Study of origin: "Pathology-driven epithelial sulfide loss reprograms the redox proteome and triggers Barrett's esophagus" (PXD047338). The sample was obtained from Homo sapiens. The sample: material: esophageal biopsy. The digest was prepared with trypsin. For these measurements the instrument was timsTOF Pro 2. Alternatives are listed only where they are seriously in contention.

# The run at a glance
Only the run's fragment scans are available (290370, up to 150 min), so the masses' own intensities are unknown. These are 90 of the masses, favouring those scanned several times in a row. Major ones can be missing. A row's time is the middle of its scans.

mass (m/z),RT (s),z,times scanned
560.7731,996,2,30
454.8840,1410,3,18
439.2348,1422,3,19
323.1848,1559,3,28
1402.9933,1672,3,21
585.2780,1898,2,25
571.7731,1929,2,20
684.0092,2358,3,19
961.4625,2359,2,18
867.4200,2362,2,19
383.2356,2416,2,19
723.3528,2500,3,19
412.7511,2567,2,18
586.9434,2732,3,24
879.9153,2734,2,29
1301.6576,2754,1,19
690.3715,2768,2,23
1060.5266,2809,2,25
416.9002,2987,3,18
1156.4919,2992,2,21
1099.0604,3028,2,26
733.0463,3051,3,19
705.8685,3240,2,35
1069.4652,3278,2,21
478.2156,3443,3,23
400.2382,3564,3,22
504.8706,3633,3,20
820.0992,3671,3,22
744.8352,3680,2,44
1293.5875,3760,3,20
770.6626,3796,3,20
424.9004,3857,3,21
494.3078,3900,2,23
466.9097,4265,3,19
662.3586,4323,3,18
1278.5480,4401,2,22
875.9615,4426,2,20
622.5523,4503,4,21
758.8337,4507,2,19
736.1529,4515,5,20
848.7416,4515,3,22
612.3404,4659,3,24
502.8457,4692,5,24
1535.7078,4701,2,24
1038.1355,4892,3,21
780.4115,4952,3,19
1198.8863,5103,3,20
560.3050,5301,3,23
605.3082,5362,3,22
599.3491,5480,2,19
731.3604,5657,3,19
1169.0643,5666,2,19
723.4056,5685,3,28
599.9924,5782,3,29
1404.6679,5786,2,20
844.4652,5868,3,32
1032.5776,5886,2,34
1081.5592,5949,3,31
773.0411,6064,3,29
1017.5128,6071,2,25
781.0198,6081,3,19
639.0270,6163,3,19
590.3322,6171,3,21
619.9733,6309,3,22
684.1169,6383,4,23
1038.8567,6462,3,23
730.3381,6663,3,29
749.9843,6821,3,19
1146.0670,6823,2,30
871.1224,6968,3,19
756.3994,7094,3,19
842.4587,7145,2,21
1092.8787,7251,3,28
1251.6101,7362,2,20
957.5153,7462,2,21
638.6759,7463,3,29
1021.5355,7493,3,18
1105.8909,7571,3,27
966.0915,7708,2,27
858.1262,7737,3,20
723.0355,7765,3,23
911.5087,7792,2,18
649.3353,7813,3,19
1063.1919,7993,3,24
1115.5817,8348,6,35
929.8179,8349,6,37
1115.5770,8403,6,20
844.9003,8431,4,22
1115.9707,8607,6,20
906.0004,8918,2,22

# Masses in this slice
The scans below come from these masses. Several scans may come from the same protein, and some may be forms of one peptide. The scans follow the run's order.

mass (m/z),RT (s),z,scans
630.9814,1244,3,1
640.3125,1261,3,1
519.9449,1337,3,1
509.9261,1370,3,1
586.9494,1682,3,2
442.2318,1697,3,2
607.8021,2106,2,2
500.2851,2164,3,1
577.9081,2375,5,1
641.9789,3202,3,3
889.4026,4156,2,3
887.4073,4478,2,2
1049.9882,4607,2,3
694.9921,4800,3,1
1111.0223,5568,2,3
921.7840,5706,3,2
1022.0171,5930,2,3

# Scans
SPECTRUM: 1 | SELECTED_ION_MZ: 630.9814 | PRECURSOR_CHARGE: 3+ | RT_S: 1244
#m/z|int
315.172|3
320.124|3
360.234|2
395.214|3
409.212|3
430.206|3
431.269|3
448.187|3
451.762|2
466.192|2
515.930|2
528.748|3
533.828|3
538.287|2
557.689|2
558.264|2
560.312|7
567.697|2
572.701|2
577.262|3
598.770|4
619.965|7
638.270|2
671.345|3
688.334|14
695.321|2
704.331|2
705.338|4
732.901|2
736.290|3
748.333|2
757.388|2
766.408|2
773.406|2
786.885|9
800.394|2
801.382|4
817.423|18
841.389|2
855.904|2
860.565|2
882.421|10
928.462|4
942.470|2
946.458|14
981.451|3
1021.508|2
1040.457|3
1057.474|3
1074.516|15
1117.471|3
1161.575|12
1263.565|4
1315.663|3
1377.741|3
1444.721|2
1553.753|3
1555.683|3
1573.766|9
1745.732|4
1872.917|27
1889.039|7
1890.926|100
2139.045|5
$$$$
Suggested sequence: KW[+3.9949]EQQLQEEQEQKR - 0.80
Interpreted peaks:
mz,ion
431.27,y3
560.31,y4
946.46,y7
1315.66,y10
786.89,y12²⁺
704.33,b5
817.42,b6
409.21,b6²⁺
1074.52,b8
671.35,y5-NH3
528.75,y8-H2O²⁺
430.21,b3-H2O
558.26,b4-H2O
800.39,b6-NH3
928.46,b7-NH3
1057.47,b8-NH3
1890.93,prec

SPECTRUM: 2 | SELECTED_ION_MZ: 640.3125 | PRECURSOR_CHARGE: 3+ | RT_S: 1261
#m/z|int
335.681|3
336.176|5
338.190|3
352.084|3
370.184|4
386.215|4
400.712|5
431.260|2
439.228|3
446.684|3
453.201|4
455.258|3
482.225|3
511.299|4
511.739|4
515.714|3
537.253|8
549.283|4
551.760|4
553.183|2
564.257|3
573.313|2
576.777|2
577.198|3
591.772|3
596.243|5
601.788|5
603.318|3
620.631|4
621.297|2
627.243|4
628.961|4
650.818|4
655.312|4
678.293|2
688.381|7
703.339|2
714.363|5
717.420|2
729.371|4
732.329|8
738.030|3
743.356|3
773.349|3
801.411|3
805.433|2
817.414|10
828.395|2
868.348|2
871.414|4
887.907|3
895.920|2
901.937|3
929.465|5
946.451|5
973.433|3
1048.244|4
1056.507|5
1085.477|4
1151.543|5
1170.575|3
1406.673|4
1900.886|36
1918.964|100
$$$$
Suggested sequence: KW[+31.9898]EQQLQEEQEQKR - 0.35
Interpreted peaks:
mz,ion
688.38,y5
817.41,y6
946.45,y7
895.92,y13²⁺
732.33,b5
551.76,b8²⁺
335.68,y5-H2O²⁺
336.18,y5-NH3²⁺
1056.51,y8-H2O
1170.58,y9-NH3
828.40,b6-NH3
1085.48,b8-NH3

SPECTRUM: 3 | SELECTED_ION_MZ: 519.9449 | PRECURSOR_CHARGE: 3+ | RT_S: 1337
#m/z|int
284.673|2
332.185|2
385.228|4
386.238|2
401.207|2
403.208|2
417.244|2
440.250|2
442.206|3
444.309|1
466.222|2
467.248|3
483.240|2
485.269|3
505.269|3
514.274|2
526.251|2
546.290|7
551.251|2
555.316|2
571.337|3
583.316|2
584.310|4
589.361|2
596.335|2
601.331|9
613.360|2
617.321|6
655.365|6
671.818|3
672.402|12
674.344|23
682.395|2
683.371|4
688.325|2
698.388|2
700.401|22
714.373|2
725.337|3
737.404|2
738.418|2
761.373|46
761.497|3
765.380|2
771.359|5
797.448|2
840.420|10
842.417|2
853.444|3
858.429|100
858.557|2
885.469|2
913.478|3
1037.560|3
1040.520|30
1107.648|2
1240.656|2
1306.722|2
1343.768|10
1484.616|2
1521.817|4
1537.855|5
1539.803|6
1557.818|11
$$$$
Suggested sequence: SKKEQVPSGAELER - 0.99
Interpreted peaks:
mz,ion
417.24,y3
546.29,y4
617.32,y5
674.34,y6
761.37,y7
858.43,y8
601.33,b5
700.40,b6
797.45,b7
840.42,y8-H2O
583.32,b5-H2O
584.31,b5-NH3
682.40,b6-H2O
683.37,b6-NH3
672.40,a6
514.27,prec-NH3³⁺
1557.82,prec
386.24,internal-KKE
485.27,internal-KEQV

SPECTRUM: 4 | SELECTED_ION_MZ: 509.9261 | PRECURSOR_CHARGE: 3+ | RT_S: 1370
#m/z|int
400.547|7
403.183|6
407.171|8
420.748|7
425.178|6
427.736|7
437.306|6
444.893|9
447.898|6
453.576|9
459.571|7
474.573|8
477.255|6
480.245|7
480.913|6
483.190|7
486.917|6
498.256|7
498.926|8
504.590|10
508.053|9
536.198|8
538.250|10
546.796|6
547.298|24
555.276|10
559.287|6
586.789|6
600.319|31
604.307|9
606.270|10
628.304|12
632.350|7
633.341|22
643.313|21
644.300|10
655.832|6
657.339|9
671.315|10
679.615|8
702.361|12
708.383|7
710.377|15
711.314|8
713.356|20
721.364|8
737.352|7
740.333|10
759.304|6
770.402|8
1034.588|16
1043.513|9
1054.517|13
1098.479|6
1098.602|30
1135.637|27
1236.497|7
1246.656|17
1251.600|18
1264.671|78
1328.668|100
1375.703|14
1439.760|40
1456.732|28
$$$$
Suggested sequence: AQETGHLVM[+15.9949]DVRR - 0.98
Interpreted peaks:
mz,ion
1098.60,y9
600.32,y10²⁺
400.55,y10³⁺
1328.67,y11
1456.73,y12
737.35,b7
1098.48,b10
1034.59,y9-CH4SO
1135.64,y10-CH4SO
1264.67,y11-CH4SO
655.83,y11-H2O²⁺
606.27,b6-H2O
425.18,internal-ETGH

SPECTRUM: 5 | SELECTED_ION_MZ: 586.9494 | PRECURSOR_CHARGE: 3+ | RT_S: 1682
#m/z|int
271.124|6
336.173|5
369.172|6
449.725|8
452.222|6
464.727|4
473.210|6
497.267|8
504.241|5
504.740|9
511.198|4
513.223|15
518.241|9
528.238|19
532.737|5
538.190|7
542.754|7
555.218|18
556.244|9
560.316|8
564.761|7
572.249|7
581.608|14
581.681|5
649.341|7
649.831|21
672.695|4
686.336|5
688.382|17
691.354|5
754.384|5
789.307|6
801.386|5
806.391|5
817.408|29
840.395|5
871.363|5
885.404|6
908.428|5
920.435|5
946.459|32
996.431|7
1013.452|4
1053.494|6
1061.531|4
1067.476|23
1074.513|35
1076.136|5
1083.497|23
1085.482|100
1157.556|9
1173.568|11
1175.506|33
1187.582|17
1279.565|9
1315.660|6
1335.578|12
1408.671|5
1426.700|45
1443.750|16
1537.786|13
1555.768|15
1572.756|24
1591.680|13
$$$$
Suggested sequence: WEQQLQEEQEQKR - 0.99
Interpreted peaks:
mz,ion
560.32,y4
688.38,y5
817.41,y6
946.46,y7
1074.51,y8
1187.58,y9
1315.66,y10
1572.76,y12
572.25,b4
336.17,y5-NH3²⁺
464.73,y7-H2O²⁺
649.34,y10-H2O²⁺
649.83,y10-NH3²⁺
1426.70,y11-NH3
555.22,b4-NH3

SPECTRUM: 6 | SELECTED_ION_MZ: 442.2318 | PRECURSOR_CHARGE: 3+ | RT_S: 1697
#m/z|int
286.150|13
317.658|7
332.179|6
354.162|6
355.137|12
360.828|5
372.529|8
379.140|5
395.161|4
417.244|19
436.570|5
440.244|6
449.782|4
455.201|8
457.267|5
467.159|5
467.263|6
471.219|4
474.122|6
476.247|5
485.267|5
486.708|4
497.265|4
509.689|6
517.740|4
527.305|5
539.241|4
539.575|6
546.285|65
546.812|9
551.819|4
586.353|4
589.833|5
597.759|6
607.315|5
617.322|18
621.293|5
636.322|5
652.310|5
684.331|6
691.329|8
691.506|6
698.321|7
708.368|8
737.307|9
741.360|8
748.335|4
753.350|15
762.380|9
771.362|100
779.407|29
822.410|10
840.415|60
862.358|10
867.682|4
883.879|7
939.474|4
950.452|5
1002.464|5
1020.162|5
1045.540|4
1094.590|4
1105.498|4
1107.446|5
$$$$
Suggested sequence: KEQVPS[-18.0106]GAELER - 0.40
Interpreted peaks:
mz,ion
417.24,y3
546.29,y4
617.32,y5
840.42,y8
939.47,y9
485.27,b4
708.37,b7
779.41,b8
286.15,y2-H2O
822.41,y8-H2O
467.26,b4-H2O
317.66,b6-NH3²⁺
691.33,b7-NH3
762.38,b8-NH3

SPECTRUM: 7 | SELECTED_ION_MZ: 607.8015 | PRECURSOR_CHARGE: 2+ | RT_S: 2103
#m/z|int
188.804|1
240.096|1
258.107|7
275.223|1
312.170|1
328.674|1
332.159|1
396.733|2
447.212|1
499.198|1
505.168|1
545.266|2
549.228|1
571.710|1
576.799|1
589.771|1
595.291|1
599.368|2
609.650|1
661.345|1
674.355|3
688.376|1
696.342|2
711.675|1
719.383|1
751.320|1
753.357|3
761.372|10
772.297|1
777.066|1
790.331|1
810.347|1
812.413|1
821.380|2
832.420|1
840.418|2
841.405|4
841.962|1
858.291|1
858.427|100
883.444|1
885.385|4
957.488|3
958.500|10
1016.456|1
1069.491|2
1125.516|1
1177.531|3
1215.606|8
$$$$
Relative to scan 3, this peptide measures about 343.22 Da lighter. Shared peaks include that scan's y6, y7 and y8. Moved by the same mass: scan 3's b5 to 258.11 (b2 here).
Suggested sequence: EQVPSGAELER - 0.90
Interpreted peaks:
mz,ion
674.36,y6
761.37,y7
858.43,y8
957.49,y9
258.11,b2
328.67,y6-H2O²⁺
840.42,y8-H2O
841.41,y8-NH3
240.10,b2-H2O

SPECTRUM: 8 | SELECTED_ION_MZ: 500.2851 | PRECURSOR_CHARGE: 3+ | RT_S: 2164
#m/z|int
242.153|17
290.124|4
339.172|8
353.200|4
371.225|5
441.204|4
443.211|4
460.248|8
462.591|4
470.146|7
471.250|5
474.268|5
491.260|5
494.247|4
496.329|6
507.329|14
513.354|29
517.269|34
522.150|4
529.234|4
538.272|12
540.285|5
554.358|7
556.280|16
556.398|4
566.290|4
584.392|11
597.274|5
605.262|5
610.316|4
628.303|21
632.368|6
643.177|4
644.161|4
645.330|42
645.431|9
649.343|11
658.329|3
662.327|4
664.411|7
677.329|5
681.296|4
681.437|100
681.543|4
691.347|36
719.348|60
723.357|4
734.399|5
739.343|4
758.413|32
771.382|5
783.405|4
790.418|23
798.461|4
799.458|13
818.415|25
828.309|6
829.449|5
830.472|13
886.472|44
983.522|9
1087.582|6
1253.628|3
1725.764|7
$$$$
Suggested sequence: SRQPSYVPAPLRK - 0.90
Interpreted peaks:
mz,ion
513.35,y4
584.39,y5
681.44,y6
556.28,b5
719.35,b6
818.42,b7
496.33,y4-NH3
664.41,y6-NH3
538.27,b5-H2O
790.42,a7

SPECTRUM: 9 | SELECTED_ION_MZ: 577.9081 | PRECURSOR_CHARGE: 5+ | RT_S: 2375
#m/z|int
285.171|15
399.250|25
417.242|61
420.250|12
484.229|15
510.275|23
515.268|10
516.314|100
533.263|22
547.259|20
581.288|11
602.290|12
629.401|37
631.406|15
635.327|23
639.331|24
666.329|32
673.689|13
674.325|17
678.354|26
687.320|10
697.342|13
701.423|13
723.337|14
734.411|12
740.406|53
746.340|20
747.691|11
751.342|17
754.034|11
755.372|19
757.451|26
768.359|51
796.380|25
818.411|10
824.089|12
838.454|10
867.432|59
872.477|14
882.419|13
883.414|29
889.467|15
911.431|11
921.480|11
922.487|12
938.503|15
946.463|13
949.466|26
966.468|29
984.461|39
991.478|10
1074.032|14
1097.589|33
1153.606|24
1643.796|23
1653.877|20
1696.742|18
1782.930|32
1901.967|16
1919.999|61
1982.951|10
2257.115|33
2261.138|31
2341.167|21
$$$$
Suggested sequence: RQPQEEVVHEDQGKKPQDQLVIER - 0.90
Interpreted peaks:
mz,ion
417.24,y3
516.31,y4
629.40,y5
757.45,y6
872.48,y7
1097.59,y9
1653.88,y14
1782.93,y15
1920.00,y16
673.69,y17³⁺
285.17,b2
510.28,b4
639.33,b5
768.36,b6
867.43,b7
674.33,b11²⁺
2257.12,b19
1901.97,y16-H2O
751.34,b6-NH3
949.47,b8-NH3
1643.80,b14-NH3

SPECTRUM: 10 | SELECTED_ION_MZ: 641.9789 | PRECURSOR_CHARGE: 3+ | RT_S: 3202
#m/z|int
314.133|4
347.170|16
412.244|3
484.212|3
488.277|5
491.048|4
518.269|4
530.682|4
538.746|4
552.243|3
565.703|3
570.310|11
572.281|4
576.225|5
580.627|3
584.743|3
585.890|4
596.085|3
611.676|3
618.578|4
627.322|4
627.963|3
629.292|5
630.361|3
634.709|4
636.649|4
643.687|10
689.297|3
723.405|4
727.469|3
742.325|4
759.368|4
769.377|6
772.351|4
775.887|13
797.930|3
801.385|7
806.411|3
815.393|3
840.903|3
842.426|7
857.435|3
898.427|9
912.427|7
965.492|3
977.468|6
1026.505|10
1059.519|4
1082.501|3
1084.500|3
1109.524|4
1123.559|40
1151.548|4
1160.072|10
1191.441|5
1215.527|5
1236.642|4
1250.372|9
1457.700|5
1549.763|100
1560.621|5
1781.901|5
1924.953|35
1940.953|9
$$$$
Suggested sequence: GAT[-18.0106]YPSEIPKEDSTTFAK - 0.35
Interpreted peaks:
mz,ion
769.38,y7
1123.56,y10
1236.64,y11
1549.76,y14
801.39,b8
898.43,b9
1026.51,b10
314.13,internal-PSE

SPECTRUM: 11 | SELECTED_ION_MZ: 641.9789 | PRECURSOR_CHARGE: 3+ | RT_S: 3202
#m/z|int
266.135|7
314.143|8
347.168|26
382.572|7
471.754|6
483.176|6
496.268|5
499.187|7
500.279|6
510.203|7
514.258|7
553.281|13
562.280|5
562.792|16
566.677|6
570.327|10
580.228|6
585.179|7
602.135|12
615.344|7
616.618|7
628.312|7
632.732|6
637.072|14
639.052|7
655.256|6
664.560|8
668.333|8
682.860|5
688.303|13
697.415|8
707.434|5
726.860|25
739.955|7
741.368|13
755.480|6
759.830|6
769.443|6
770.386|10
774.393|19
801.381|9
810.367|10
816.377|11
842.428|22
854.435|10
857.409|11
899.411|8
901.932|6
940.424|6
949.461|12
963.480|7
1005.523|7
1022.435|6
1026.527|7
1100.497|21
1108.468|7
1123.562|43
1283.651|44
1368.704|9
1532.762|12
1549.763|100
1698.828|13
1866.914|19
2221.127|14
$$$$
Suggested sequence: GAT[-18.0106]YPSEIPKEDSTTFAK - 0.35
Interpreted peaks:
mz,ion
1123.56,y10
562.28,y10²⁺
726.86,y13²⁺
1549.76,y14
1866.91,y17
688.30,b7
801.38,b8
1026.53,b10
553.28,y10-H2O²⁺
1532.76,y14-NH3

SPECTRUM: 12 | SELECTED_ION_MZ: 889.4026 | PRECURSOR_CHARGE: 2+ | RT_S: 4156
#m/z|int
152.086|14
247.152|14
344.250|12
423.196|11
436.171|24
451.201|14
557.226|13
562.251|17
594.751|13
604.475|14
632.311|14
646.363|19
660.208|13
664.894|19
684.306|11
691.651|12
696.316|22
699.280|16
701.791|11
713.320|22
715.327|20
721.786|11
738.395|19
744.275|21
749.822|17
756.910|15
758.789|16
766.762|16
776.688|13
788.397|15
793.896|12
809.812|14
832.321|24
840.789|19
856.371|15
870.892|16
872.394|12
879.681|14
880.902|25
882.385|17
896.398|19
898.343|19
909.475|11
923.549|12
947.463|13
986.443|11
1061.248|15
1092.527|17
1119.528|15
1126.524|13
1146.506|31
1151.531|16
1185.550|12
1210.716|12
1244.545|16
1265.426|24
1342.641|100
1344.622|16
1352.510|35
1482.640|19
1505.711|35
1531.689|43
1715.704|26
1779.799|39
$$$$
Suggested sequence: unassigned

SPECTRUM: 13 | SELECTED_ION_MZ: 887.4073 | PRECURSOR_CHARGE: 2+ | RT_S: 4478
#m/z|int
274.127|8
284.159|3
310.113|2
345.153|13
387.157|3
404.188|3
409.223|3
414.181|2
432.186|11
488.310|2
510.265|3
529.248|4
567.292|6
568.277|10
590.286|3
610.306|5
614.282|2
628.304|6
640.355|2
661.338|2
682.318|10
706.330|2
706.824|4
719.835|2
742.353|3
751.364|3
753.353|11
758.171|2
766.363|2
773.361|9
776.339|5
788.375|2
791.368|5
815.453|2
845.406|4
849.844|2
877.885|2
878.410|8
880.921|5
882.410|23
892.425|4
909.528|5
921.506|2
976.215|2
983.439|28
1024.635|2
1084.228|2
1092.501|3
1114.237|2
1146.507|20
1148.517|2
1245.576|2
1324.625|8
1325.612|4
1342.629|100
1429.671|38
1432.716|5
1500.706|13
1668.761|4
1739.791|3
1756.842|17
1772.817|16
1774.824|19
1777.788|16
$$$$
Suggested sequence: SWASPVYTEADGTFSR - 0.99
Interpreted peaks:
mz,ion
409.22,y3
510.27,y4
567.29,y5
682.32,y6
753.35,y7
882.41,y8
983.44,y9
1146.51,y10
1245.58,y11
1342.63,y12
1429.67,y13
1500.71,y14
345.15,b3
432.19,b4
529.25,b5
628.30,b6
791.37,b7
892.43,b8
1092.50,b10
614.28,y11-H2O²⁺
1324.63,y12-H2O
1325.61,y12-NH3
706.33,y13-H2O²⁺
706.82,y13-NH3²⁺
742.35,y14-NH3²⁺
1668.76,y15-H2O
414.18,b4-H2O
610.31,b6-H2O
773.36,b7-H2O
878.41,prec-H2O²⁺
284.16,internal-SPV
590.29,internal-PVYTE

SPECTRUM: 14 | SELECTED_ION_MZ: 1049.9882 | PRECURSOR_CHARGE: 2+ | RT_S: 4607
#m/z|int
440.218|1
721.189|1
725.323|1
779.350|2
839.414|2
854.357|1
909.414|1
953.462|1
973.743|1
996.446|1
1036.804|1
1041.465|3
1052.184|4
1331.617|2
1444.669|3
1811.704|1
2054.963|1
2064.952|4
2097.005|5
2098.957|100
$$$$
Suggested sequence: GP[+15.9949]P[+15.9949]GVSGALATYAAENSDSFR - 0.35
Interpreted peaks:
mz,ion
725.32,y6
854.36,y7
996.45,y9
1444.67,y13
440.22,b5
839.41,b10
1041.47,prec-NH3²⁺
2098.96,prec

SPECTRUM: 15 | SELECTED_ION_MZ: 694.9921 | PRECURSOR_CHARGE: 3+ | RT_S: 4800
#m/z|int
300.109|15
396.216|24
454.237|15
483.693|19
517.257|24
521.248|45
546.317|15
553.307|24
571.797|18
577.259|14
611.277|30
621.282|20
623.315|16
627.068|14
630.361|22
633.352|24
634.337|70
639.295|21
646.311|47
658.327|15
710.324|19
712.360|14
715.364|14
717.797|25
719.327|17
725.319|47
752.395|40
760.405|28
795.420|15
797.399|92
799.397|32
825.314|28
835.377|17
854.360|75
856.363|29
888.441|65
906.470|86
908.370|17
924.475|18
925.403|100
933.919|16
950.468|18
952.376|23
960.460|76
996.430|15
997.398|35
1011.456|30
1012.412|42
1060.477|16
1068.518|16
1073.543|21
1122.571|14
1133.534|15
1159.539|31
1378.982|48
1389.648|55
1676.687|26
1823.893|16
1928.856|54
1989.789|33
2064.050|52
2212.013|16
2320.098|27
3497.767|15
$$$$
Suggested sequence: GPP[+15.9949]GVSGALATYAAENSDSFR - 0.35
Interpreted peaks:
mz,ion
611.28,y5
725.32,y6
854.36,y7
925.40,y8
996.43,y9
752.40,b9
924.48,b11
908.37,y8-NH3
906.47,b11-H2O

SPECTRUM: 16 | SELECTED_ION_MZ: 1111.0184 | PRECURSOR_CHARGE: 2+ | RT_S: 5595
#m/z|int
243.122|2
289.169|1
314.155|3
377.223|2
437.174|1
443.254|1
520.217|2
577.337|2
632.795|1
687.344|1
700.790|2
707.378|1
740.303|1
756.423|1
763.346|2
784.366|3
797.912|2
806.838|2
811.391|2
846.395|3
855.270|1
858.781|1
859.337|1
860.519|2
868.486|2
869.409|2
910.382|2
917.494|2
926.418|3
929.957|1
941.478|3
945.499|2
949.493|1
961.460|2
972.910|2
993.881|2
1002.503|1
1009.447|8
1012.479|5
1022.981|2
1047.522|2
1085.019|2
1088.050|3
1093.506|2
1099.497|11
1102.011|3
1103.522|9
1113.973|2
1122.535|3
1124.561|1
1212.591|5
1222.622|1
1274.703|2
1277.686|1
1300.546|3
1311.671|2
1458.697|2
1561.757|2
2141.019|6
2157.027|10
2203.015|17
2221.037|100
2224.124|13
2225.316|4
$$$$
Suggested sequence: YLDEELM[+15.9949]VLSSNSM[+15.9949]SLTTR - 0.90
Interpreted peaks:
mz,ion
577.34,y5
811.39,y7
1012.48,y9
1099.50,y10
1212.59,y11
1311.67,y12
1458.70,y13
763.35,b6
910.38,b7
1009.45,b8
1122.54,b9
1102.01,prec-H2O²⁺
2221.04,prec

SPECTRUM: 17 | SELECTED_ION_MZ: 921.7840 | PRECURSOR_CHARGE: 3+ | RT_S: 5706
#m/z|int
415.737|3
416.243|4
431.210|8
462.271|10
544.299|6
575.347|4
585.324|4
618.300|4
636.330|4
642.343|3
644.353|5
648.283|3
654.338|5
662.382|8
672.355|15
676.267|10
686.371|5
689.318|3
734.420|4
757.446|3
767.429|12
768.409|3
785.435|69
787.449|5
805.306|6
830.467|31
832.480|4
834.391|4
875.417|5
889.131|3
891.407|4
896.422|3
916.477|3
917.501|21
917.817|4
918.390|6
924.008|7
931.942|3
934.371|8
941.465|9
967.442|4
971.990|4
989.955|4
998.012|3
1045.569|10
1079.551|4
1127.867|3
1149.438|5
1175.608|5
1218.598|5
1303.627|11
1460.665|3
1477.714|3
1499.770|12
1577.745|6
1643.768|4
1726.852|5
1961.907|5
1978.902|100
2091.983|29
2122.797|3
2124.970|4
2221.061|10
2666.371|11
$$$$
Suggested sequence: VTTEIQLPSQS[+79.9663]PVEEQSPASLSSLR - 0.90; alternatively VTTEIQLPS[+79.9663]QSPVEEQSPASLSSLR - 0.05
Interpreted peaks for the leading candidate:
mz,ion
462.27,y4
575.35,y5
662.38,y6
830.47,y8
415.74,y8²⁺
917.50,y9
1045.57,y10
1303.63,y12
1499.77,y14
1978.90,y18
989.96,y18²⁺
2091.98,y19
431.21,b4
544.30,b5
672.36,b6
785.44,b7
1961.91,y18-NH3
654.34,b6-H2O
767.43,b7-H2O
768.41,b7-NH3
757.45,a7
889.13,prec-H3PO4³⁺
676.27,internal-PSQS[+79.9663]PV

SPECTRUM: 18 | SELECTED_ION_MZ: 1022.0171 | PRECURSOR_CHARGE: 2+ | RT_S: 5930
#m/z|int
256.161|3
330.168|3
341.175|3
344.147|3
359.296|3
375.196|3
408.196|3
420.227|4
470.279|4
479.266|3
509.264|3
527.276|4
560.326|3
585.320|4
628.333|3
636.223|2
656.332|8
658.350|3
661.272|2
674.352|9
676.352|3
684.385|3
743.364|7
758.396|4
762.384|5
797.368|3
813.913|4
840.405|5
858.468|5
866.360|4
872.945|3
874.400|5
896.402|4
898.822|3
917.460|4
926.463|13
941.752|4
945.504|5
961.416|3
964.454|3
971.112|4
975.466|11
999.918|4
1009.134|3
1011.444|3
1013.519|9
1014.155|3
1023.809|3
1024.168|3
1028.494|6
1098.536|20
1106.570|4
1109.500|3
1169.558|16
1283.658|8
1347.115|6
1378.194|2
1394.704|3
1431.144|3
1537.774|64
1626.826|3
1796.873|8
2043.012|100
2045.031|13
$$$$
Suggested sequence: VFTASPASIAATSFSEDTLK - 0.90
Interpreted peaks:
mz,ion
926.46,y8
1098.54,y10
1169.56,y11
1537.77,y15
1796.87,y18
674.35,b7
945.50,b10
676.35,y13-H2O²⁺
656.33,b7-H2O
743.36,b8-H2O
1013.52,prec-NH3²⁺
330.17,internal-DTL

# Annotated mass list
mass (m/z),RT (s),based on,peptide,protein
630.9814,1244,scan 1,KW[+3.9949]EQQLQEEQEQKR (uncertain),"LMO7, if the peptide is right"
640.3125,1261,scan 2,KW[+31.9898]EQQLQEEQEQKR (only a guess),"LMO7, if the peptide is right"
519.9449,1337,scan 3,SKKEQVPSGAELER,LMO7
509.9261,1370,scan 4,AQETGHLVM[+15.9949]DVRR,LMO7
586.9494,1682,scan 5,WEQQLQEEQEQKR,LMO7
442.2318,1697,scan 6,KEQVPS[-18.0106]GAELER (only a guess),"LMO7, if the peptide is right"
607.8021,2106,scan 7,EQVPSGAELER,LMO7
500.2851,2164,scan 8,SRQPSYVPAPLRK,LMO7
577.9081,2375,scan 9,RQPQEEVVHEDQGKKPQDQLVIER,LMO7
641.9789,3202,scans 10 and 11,GAT[-18.0106]YPSEIPKEDSTTFAK (only a guess),"LMO7, if the peptide is right"
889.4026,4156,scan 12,unlabelled,-
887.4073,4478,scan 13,SWASPVYTEADGTFSR,a variant or close relative of LMO7
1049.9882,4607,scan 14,GP[+15.9949]P[+15.9949]GVSGALATYAAENSDSFR (only a guess),"COL17A1, if the peptide is right"
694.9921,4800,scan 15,GPP[+15.9949]GVSGALATYAAENSDSFR (only a guess),"COL17A1, if the peptide is right"
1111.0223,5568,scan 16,YLDEELM[+15.9949]VLSSNSM[+15.9949]SLTTR,LMO7
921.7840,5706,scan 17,VTTEIQLPSQS[+79.9663]PVEEQSPASLSSLR (site uncertain),LMO7
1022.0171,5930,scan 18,VFTASPASIAATSFSEDTLK,COL17A1

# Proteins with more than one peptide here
- Scans 3, 4, 5, 7, 8, 9, 13, 16 and 17: 9 peptides of LIM domain only protein 7 (LMO7, Q8WWI1) or of its close relatives. Scans 1, 2, 6, 10 and 11 may belong here too.